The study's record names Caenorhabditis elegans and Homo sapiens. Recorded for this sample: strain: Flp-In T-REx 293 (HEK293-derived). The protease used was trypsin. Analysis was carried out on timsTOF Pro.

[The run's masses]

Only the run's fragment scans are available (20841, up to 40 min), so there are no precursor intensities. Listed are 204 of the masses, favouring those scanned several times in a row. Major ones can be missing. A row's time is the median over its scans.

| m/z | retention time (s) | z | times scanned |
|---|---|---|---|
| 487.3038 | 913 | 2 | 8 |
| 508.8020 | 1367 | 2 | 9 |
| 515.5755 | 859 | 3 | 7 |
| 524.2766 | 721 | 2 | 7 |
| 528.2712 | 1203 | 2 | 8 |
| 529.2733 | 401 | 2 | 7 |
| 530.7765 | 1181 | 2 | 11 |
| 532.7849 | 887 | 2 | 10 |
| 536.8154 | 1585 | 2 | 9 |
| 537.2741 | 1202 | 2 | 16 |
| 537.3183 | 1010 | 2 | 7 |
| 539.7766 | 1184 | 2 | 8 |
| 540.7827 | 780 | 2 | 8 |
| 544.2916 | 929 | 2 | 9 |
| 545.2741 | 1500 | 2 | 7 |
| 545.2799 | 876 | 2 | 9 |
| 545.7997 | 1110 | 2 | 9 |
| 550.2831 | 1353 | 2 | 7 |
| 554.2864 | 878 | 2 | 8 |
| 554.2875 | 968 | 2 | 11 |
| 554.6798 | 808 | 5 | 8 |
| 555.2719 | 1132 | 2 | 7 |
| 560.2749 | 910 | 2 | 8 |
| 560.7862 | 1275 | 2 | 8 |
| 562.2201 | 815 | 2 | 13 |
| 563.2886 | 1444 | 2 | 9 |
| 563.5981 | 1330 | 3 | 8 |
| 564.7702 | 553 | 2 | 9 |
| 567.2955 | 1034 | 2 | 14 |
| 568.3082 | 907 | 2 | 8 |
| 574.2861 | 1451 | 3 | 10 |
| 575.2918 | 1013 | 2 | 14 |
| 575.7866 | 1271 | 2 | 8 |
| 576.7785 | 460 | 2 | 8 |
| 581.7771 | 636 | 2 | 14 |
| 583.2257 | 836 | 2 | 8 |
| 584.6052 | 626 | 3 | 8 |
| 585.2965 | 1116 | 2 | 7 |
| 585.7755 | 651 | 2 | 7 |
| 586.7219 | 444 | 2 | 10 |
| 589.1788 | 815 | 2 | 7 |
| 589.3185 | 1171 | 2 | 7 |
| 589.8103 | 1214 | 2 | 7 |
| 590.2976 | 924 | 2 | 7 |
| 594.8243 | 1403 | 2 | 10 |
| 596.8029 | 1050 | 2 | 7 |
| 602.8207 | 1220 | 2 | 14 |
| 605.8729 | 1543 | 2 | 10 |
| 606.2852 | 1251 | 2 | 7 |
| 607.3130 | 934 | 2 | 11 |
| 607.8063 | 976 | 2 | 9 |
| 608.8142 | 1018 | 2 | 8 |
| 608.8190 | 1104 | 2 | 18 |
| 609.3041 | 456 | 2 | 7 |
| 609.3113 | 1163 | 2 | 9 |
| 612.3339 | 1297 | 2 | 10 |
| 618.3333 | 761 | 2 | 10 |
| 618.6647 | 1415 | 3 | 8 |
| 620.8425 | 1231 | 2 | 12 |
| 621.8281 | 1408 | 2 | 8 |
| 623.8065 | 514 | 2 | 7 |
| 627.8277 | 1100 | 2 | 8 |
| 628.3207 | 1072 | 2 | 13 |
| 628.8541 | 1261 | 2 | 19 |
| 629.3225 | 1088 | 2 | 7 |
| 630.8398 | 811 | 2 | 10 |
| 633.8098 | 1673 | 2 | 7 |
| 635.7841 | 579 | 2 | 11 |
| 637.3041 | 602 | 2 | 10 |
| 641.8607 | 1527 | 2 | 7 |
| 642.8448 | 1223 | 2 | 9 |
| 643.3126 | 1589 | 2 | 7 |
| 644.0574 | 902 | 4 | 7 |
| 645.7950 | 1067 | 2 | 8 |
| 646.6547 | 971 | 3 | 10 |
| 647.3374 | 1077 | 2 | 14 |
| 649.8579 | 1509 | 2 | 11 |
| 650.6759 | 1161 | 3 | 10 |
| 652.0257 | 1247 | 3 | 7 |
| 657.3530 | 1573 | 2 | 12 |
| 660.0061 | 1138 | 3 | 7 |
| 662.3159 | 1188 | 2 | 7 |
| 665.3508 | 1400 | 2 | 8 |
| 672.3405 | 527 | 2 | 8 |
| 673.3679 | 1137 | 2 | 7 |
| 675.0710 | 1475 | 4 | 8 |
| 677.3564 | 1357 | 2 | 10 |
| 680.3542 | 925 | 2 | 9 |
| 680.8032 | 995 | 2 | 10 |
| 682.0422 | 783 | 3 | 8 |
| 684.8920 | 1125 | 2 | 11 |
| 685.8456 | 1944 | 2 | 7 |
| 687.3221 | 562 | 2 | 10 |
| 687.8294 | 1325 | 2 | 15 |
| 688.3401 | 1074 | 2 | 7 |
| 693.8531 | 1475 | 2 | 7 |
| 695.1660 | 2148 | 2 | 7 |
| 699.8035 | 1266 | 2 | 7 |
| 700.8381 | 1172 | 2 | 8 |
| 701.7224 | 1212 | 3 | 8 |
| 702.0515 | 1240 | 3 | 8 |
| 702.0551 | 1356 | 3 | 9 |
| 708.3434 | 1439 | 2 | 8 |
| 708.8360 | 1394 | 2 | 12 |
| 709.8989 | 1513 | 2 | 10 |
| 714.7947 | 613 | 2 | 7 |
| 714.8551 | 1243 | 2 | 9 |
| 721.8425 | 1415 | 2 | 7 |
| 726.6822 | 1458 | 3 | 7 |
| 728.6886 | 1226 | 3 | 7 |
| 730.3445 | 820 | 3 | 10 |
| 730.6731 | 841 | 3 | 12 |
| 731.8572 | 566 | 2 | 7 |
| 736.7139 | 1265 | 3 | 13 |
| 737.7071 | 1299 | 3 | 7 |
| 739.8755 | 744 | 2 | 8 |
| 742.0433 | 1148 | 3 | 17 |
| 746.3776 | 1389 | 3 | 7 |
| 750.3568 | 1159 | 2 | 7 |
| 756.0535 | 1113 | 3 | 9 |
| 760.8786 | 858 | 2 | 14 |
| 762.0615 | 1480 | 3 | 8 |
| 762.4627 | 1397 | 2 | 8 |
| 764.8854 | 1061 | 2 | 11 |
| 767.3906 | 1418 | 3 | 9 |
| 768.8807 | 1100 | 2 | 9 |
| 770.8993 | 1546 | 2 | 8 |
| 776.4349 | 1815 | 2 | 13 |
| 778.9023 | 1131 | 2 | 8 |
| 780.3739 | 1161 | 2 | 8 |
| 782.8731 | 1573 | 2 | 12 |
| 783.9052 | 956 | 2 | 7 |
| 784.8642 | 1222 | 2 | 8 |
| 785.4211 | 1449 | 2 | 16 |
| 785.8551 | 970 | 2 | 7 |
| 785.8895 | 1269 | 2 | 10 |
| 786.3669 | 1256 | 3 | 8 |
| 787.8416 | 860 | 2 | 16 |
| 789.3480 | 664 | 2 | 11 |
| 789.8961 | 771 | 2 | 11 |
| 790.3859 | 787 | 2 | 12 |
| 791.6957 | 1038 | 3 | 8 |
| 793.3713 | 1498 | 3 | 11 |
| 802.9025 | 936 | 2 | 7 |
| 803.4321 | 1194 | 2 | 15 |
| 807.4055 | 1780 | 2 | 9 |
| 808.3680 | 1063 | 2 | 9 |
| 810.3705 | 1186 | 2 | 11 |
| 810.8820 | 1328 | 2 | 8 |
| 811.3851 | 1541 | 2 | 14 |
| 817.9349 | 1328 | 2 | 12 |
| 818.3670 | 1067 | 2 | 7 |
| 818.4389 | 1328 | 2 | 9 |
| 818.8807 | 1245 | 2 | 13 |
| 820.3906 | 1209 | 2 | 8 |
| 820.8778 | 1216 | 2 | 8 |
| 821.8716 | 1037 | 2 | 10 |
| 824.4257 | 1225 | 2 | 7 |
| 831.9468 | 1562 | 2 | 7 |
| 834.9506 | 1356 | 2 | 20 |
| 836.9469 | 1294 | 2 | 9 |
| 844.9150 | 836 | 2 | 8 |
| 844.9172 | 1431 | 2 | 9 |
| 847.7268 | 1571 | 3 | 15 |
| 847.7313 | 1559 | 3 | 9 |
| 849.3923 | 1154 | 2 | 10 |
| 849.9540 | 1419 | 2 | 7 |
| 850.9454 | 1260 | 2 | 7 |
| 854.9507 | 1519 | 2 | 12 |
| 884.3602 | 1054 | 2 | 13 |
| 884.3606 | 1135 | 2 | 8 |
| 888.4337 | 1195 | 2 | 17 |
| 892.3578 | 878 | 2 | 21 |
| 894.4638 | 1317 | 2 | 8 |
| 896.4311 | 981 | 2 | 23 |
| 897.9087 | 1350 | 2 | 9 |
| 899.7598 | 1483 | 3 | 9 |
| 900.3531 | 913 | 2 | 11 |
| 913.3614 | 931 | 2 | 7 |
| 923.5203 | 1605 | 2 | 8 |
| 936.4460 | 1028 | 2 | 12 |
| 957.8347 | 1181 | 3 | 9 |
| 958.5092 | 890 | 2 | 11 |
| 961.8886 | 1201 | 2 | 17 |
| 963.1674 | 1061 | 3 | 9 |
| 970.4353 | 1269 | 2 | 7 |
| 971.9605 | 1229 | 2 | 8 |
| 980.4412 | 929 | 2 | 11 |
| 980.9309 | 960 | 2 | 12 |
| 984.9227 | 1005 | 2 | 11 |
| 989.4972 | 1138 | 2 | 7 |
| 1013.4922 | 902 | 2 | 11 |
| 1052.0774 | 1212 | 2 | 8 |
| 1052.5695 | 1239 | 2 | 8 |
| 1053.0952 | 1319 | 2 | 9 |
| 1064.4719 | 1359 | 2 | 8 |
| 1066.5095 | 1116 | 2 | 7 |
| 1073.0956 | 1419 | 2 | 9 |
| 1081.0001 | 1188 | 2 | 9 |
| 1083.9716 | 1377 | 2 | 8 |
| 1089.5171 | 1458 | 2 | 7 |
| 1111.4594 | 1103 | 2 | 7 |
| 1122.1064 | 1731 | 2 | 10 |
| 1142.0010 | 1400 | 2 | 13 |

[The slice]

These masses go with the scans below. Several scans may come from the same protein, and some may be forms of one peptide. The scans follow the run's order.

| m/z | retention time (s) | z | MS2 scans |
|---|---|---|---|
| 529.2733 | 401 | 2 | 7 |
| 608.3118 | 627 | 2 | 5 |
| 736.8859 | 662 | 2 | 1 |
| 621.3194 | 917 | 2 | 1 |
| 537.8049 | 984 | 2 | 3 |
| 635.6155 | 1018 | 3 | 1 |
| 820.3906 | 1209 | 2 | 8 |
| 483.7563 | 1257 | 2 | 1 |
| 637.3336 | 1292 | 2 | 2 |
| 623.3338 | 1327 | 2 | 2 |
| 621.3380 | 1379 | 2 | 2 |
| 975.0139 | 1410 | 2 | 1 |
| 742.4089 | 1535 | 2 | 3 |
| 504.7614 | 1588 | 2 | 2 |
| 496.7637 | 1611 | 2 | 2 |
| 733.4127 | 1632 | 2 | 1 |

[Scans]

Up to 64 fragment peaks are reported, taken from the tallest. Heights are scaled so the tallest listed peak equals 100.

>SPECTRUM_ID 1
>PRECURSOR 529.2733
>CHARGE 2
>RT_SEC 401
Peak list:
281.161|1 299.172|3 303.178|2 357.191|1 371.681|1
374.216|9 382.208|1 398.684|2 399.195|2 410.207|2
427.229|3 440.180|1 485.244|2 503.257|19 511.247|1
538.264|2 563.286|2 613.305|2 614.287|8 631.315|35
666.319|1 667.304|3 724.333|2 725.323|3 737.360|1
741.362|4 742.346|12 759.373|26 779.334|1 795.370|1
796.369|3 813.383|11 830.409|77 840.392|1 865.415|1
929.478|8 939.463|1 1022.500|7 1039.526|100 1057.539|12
Sequence: QVAQQEAQR (0.99)
Source protein: Prohibitin-2 (PHB2, Q99623, Homo sapiens)
Fragment matches:
| m/z | ion |
|---|---|
| 830.409 | y7 |
| 631.315 | y5 |
| 759.373 | y6 |
| 503.257 | y4 |
| 1057.539 | precursor |
| 742.346 | y6-NH3 |
| 813.383 | y7-NH3 |
| 374.216 | y3 |
| 929.478 | y8 |
| 614.287 | y5-NH3 |
| 741.362 | y6-H2O |
| 667.304 | b6-NH3 |
| 299.172 | b3 |
| 427.229 | b4 |
| 410.207 | b4-NH3 |
| 538.264 | b5-NH3 |
| 303.178 | y2 |
| 613.305 | y5-H2O |
| 485.244 | y4-H2O |
| 281.161 | b3-H2O |
| 666.319 | b6-H2O |
| 865.415 | b8-H2O |
| 357.191 | y3-NH3 |
| 737.360 | b7-H2O |
| 371.681 | y6-NH3++ |

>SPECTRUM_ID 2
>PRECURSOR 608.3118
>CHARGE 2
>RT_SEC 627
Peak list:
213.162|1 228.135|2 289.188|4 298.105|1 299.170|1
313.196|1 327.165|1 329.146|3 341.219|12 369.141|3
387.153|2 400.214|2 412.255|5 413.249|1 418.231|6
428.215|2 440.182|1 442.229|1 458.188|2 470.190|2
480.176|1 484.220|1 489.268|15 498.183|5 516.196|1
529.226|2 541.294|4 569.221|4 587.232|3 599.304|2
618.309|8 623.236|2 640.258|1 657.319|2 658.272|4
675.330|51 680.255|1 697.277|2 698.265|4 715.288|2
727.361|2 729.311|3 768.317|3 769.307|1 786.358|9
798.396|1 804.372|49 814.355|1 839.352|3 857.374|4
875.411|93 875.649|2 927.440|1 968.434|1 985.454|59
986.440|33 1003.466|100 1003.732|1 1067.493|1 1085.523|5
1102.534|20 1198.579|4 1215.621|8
Sequence: IVQAEGEAEAAK (0.99)
Source protein: Prohibitin-2 (PHB2, Q99623, Homo sapiens)
Fragment matches:
| m/z | ion |
|---|---|
| 1003.466 | y10 |
| 875.411 | y9 |
| 985.454 | y10-H2O |
| 675.330 | y7 |
| 804.372 | y8 |
| 986.440 | y10-NH3 |
| 1102.534 | y11 |
| 489.268 | y5 |
| 341.219 | b3 |
| 786.358 | y8-H2O |
| 1215.621 | precursor |
| 618.309 | y6 |
| 418.231 | y4 |
| 412.255 | b4 |
| 1085.523 | y11-NH3 |
| 289.188 | y3 |
| 541.294 | b5 |
| 329.146 | internal-QAE |
| 400.214 | y4-H2O |
| 228.135 | internal-VQ |
| 599.304 | precursor-H2O++ |
| 657.319 | y7-H2O |
| 727.361 | b7 |
| 387.153 | internal-AEGE |
| 428.215 | internal-VQAE |
| 213.162 | b2 |
| 299.170 | internal-VQA |
| 798.396 | b8 |
| 927.440 | b9 |

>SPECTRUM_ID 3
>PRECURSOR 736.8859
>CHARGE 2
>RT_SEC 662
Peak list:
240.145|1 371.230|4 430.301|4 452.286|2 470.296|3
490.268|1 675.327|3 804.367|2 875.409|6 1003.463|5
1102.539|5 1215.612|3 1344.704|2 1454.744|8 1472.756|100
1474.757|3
Compared with scan 2, the neutral mass is about 257.15 Da heavier. The peaks in common include scan 2's y7, y8, y9, y10 and y11.
Sequence: Q(deam)KIVQAEGEAEAAK (0.85)
Source protein: Prohibitin-2 (PHB2, Q99623, Homo sapiens)
Fragment matches:
| m/z | ion |
|---|---|
| 1472.756 | precursor |
| 875.409 | y9 |
| 1102.539 | y11 |
| 1003.463 | y10 |
| 371.230 | b3 |
| 675.327 | y7 |
| 1215.612 | y12 |
| 470.296 | b4 |
| 804.367 | y8 |
| 452.286 | b4-H2O |

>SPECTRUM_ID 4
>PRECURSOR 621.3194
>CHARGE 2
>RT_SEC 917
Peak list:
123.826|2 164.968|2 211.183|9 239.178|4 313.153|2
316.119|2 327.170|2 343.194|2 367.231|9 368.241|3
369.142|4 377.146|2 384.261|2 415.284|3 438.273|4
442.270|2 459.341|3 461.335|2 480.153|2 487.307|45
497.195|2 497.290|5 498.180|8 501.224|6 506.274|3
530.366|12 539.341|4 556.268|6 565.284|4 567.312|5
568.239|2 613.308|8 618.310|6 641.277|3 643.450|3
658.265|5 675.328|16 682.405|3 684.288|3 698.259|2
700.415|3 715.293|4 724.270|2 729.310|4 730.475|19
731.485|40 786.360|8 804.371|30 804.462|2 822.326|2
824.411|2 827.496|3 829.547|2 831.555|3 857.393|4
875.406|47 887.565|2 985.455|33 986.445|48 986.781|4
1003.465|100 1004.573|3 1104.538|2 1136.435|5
Against scan 2, this peptide measures about 26.02 Da heavier. The peaks in common include that scan's y6, y7, y8, y9 and y10. Moved by the same mass: that scan's b2 to 239.178, b3 to 367.231, b4 to 438.273, b5 to 567.312, b8 to 824.411.
Sequence: (+26)-IVQAEGEAEAAK (0.85)
Source protein: Prohibitin-2 (PHB2, Q99623, Homo sapiens)
Fragment matches:
| m/z | ion |
|---|---|
| 1003.465 | y10 |
| 986.445 | y10-NH3 |
| 875.406 | y9 |
| 985.455 | y10-H2O |
| 804.371 | y8 |
| 675.328 | y7 |
| 367.231 | b3 |
| 786.360 | y8-H2O |
| 618.310 | y6 |
| 567.312 | b5 |
| 857.393 | y9-H2O |
| 239.178 | b2 |
| 438.273 | b4 |
| 824.411 | b8 |

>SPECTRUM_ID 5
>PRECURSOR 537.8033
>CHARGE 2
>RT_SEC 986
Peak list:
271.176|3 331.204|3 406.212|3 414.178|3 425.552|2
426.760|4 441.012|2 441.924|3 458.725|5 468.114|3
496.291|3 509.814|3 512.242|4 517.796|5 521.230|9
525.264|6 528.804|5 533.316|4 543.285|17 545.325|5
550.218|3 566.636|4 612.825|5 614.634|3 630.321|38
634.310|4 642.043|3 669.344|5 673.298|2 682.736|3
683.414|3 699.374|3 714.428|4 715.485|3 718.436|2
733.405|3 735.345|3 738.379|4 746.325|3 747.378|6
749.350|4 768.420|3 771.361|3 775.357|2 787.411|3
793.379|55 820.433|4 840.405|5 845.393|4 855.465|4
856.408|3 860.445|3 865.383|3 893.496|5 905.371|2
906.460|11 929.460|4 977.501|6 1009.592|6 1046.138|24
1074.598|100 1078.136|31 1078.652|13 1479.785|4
Sequence: no peptide assigned

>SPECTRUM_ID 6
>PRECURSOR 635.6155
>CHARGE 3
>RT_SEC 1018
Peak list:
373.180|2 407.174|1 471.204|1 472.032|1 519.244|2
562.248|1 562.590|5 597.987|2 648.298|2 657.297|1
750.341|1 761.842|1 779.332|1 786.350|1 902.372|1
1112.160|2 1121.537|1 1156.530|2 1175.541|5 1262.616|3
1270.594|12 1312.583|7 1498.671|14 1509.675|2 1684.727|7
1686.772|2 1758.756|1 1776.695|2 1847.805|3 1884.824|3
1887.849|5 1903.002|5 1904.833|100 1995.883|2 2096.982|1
Sequence: GYWWHFKDHEEQDK (0.99)
Source protein: Mediator of RNA polymerase II transcription subunit 6 (MED6, O75586, Homo sapiens)
Fragment matches:
| m/z | ion |
|---|---|
| 1904.833 | precursor |
| 1498.671 | y11 |
| 1684.727 | y12 |
| 1312.583 | y10 |
| 1175.541 | y9 |
| 1847.805 | y13 |
| 648.298 | y10-NH3++ |
| 519.244 | y4 |
| 1758.756 | b13 |
| 407.174 | b3 |
| 657.297 | internal-WWHF |

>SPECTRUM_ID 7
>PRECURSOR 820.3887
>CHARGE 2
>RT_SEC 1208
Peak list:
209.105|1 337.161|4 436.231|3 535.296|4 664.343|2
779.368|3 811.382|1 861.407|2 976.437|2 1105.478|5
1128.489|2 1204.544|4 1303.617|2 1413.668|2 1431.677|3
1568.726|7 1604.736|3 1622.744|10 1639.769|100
Sequence: AHQVVEDGYEFFAK (0.99)
Source protein: Serine/threonine-protein phosphatase PP1-beta catalytic subunit (PPP1CB, P62140, Homo sapiens) (or a close relative)
Fragment matches:
| m/z | ion |
|---|---|
| 1639.769 | precursor |
| 1568.726 | y13 |
| 1105.478 | y9 |
| 1204.544 | y10 |
| 535.296 | b5 |
| 337.161 | b3 |
| 436.231 | b4 |
| 1431.677 | y12 |
| 779.368 | b7 |
| 1303.617 | y11 |
| 861.407 | y7 |
| 664.343 | b6 |
| 976.437 | y8 |
| 1413.668 | y12-H2O |
| 1128.489 | b10 |
| 209.105 | b2 |
| 811.382 | precursor-H2O++ |

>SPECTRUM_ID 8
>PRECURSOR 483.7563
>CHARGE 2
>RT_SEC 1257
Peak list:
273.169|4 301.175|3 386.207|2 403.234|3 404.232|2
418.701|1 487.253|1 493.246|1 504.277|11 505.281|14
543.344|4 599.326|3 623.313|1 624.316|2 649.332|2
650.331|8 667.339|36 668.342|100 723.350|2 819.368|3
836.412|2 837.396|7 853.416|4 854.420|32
Sequence: LWYTLDR (0.99)
Source protein: NADH-cytochrome b5 reductase 3 (CYB5R3, P00387, Homo sapiens) (or a close relative)
Fragment matches:
| m/z | ion |
|---|---|
| 667.339 | y5 |
| 504.277 | y4 |
| 853.416 | y6 |
| 403.234 | y3 |
| 649.332 | y5-H2O |
| 386.207 | y3-NH3 |
| 487.253 | y4-NH3 |
| 418.701 | y6-NH3++ |

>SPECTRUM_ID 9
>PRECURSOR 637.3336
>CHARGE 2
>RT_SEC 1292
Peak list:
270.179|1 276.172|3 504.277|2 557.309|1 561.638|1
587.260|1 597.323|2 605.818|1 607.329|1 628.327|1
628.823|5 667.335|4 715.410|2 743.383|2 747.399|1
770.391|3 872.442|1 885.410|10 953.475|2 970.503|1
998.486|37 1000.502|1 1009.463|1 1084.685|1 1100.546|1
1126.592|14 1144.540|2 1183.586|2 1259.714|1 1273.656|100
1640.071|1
Sequence: FKLW(diox)YTLDR (0.90)
Source protein: NADH-cytochrome b5 reductase 3 (CYB5R3, P00387, Homo sapiens)
Fragment matches:
| m/z | ion |
|---|---|
| 1273.656 | precursor |
| 998.486 | y7 |
| 1126.592 | y8 |
| 885.410 | y6 |
| 628.823 | precursor-NH3++ |
| 667.335 | y5 |
| 276.172 | b2 |
| 770.391 | b5 |
| 504.277 | y4 |
| 607.329 | b4 |
| 628.327 | precursor-H2O++ |

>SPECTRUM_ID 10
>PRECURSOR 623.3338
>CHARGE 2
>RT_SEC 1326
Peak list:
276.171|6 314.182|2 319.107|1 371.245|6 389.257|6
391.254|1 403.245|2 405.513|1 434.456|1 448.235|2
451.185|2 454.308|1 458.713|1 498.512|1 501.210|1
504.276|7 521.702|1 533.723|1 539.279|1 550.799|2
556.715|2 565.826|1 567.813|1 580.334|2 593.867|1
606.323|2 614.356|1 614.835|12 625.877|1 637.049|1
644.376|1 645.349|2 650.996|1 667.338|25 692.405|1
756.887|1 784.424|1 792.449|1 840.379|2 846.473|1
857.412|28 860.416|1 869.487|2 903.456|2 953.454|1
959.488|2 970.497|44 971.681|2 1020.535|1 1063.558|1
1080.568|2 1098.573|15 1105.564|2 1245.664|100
Against scan 9, this peptide measures about 28.00 Da lighter. The peaks in common include that scan's b2, y4 and y5. Moved by the same mass: scan 9's y6 to 857.412, y7 to 970.497.
Sequence: FKLW(kyn)YTLDR (0.90)
Source protein: NADH-cytochrome b5 reductase 3 (CYB5R3, P00387, Homo sapiens)
Fragment matches:
| m/z | ion |
|---|---|
| 1245.664 | precursor |
| 970.497 | y7 |
| 857.412 | y6 |
| 667.338 | y5 |
| 504.276 | y4 |
| 371.245 | b3-H2O |
| 276.171 | b2 |
| 389.257 | b3 |
| 840.379 | y6-NH3 |

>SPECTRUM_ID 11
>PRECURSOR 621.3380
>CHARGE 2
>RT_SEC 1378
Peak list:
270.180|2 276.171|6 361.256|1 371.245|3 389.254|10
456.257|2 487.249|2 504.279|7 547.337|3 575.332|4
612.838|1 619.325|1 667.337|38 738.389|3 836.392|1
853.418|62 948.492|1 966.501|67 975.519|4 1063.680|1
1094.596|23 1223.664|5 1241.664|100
Compared with scan 10, this peptide measures about 3.99 Da lighter. Recurring here: scan 10's b2, b3, y4 and y5. Shifted by that mass: that scan's y6 to 853.418, y7 to 966.501.
Sequence: FKLWYTLDR (0.99)
Source protein: NADH-cytochrome b5 reductase 3 (CYB5R3, P00387, Homo sapiens)
Fragment matches:
| m/z | ion |
|---|---|
| 1241.664 | precursor |
| 966.501 | y7 |
| 853.418 | y6 |
| 667.337 | y5 |
| 1094.596 | y8 |
| 389.254 | b3 |
| 504.279 | y4 |
| 276.171 | b2 |
| 575.332 | b4 |
| 371.245 | b3-H2O |
| 547.337 | a4 |
| 738.389 | b5 |
| 487.249 | y4-NH3 |
| 948.492 | y7-H2O |
| 361.256 | a3 |
| 836.392 | y6-NH3 |

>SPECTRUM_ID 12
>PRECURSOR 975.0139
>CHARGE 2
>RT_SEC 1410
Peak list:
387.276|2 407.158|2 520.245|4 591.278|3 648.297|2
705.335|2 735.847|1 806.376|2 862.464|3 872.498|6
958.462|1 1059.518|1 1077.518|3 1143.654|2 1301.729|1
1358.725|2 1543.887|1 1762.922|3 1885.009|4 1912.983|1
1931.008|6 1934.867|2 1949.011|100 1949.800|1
Sequence: SVGM(diox)IAGGTGITPM(ox)LQVIR (0.85)
Source protein: NADH-cytochrome b5 reductase 3 (CYB5R3, P00387, Homo sapiens)
Fragment matches:
| m/z | ion |
|---|---|
| 1949.011 | precursor |
| 872.498 | y7 |
| 520.245 | b5 |
| 1762.922 | y17 |
| 1077.518 | b12 |
| 591.278 | b6 |
| 806.376 | b9 |
| 648.297 | b7 |
| 705.335 | b8 |
| 407.158 | b4 |
| 1358.725 | y13 |
| 1143.654 | y10 |
| 387.276 | y3 |
| 1059.518 | b12-H2O |
| 958.462 | b11-H2O |
| 1301.729 | y12 |

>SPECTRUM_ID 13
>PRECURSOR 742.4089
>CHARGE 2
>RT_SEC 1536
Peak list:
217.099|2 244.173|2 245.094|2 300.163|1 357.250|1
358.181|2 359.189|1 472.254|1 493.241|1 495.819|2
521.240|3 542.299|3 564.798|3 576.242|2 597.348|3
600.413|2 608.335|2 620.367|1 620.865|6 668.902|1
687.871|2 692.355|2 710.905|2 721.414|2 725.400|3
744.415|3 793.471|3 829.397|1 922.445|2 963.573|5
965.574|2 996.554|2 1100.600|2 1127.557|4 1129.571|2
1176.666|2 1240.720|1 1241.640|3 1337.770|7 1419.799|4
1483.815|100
Sequence: M(ox)PLYGLHLWLPK (0.90)
Source protein: NADH-ubiquinone oxidoreductase chain 4 (MT-ND4, P03905, Homo sapiens)
Fragment matches:
| m/z | ion |
|---|---|
| 1483.815 | precursor |
| 963.573 | y8 |
| 1127.557 | b9 |
| 521.240 | b4 |
| 793.471 | y6 |
| 358.181 | b3 |
| 245.094 | b2 |
| 217.099 | a2 |
| 620.367 | y10++ |
| 357.250 | y3 |
| 668.902 | y11++ |

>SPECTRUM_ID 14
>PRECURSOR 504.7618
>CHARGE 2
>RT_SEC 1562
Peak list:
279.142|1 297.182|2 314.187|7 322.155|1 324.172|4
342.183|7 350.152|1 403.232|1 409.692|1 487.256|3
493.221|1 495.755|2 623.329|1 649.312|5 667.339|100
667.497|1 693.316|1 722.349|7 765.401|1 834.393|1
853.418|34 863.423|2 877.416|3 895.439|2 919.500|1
Relative to scan 8, the neutral mass is about 42.01 Da heavier. Recurring here: that scan's y3, y5 and y6.
Sequence: (ac)-LWYTLDR (0.85)
Source protein: NADH-cytochrome b5 reductase 3 (CYB5R3, P00387, Homo sapiens) (or a close relative)
Fragment matches:
| m/z | ion |
|---|---|
| 667.339 | y5 |
| 853.418 | y6 |
| 314.187 | a2 |
| 342.183 | b2 |
| 324.172 | b2-H2O |
| 487.256 | y4-NH3 |
| 495.755 | precursor-H2O++ |
| 403.232 | y3 |
| 834.393 | b6 |
| 350.152 | internal-WY |
| 322.155 | internal-WY-CO |

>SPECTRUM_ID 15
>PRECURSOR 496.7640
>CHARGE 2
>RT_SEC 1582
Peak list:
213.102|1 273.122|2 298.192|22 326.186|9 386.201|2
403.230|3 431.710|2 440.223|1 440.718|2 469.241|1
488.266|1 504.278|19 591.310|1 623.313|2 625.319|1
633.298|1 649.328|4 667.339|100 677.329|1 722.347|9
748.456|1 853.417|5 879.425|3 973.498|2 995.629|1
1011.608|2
Against scan 8, this peptide measures about 26.02 Da heavier. Shared peaks include that scan's y3, y4, y5 and y6.
Sequence: (+26)-LWYTLDR (0.85)
Source protein: NADH-cytochrome b5 reductase 3 (CYB5R3, P00387, Homo sapiens) (or a close relative)
Fragment matches:
| m/z | ion |
|---|---|
| 667.339 | y5 |
| 298.192 | a2 |
| 504.278 | y4 |
| 326.186 | b2 |
| 853.417 | y6 |
| 649.328 | y5-H2O |
| 403.230 | y3 |
| 386.201 | y3-NH3 |
| 273.122 | y2-NH3 |

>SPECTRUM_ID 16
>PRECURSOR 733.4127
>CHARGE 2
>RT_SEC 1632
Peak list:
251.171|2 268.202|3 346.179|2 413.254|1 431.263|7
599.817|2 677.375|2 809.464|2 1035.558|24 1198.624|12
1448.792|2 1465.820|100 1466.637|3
Sequence: (+26)-IKYPENFFLLR (0.35)
Source protein: Serine/threonine-protein phosphatase PP1-beta catalytic subunit (PPP1CB, P62140, Homo sapiens) (or a close relative), if the peptide is right
Fragment matches:
| m/z | ion |
|---|---|
| 1465.820 | precursor |
| 1035.558 | y8 |
| 1198.624 | y9 |
| 431.263 | b3 |
| 268.202 | b2 |
| 599.817 | y9++ |
| 251.171 | b2-NH3 |
| 809.464 | y6 |
| 413.254 | b3-H2O |

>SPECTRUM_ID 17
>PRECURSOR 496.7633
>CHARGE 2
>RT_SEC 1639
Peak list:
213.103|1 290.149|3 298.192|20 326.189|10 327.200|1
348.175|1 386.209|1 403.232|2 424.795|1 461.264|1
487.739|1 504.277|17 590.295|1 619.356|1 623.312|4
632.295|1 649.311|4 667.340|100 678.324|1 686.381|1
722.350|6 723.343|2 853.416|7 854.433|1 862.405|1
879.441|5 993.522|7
The same precursor as scan 15. Shared peaks include that scan's b2, y3, y4, y5 and y6.
Sequence: (+26)-LWYTLDR (0.75)
Source protein: NADH-cytochrome b5 reductase 3 (CYB5R3, P00387, Homo sapiens) (or a close relative), if the peptide is right
Fragment matches:
| m/z | ion |
|---|---|
| 667.340 | y5 |
| 298.192 | a2 |
| 504.277 | y4 |
| 326.189 | b2 |
| 853.416 | y6 |
| 290.149 | y2 |
| 403.232 | y3 |
| 386.209 | y3-NH3 |
| 590.295 | b4 |

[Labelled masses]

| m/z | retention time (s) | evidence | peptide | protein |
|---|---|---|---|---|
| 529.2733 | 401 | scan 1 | QVAQQEAQR | PHB2 |
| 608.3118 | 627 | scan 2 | IVQAEGEAEAAK | PHB2 |
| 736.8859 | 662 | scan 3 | Q(deam)KIVQAEGEAEAAK | PHB2 |
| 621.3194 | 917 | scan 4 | (+26)-IVQAEGEAEAAK | PHB2 |
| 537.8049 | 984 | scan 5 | unassigned | - |
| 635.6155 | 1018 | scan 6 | GYWWHFKDHEEQDK | MED6 |
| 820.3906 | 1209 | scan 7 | AHQVVEDGYEFFAK | PPP1CB (or a close relative) |
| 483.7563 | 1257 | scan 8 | LWYTLDR | CYB5R3 (or a close relative) |
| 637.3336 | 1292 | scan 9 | FKLW(diox)YTLDR | CYB5R3 |
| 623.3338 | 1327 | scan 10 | FKLW(kyn)YTLDR | CYB5R3 |
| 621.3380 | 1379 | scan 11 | FKLWYTLDR | CYB5R3 |
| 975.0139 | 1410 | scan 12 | SVGM(diox)IAGGTGITPM(ox)LQVIR | CYB5R3 |
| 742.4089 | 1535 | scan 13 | M(ox)PLYGLHLWLPK | MT-ND4 |
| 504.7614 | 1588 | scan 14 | (ac)-LWYTLDR | CYB5R3 (or a close relative) |
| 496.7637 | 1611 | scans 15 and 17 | (+26)-LWYTLDR | CYB5R3 (or a close relative) |
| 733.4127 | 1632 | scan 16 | (+26)-IKYPENFFLLR (only a guess) | PPP1CB (or a close relative), if the peptide is right |

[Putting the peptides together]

- Scans 1, 2, 3 and 4: 3 peptides of Prohibitin-2 (PHB2, Q99623, Homo sapiens). These scans cover residues 201-209 and 223-236 of its 299 residues.
- Scans 8, 9, 10, 11, 12, 14 and 15: 3 peptides of NADH-cytochrome b5 reductase 3 (CYB5R3, P00387, Homo sapiens). These scans cover residues 174-192 and 233-241 of its 301 residues. 1 of the peptides could also come from a close relative. Scan 17 may belong here too.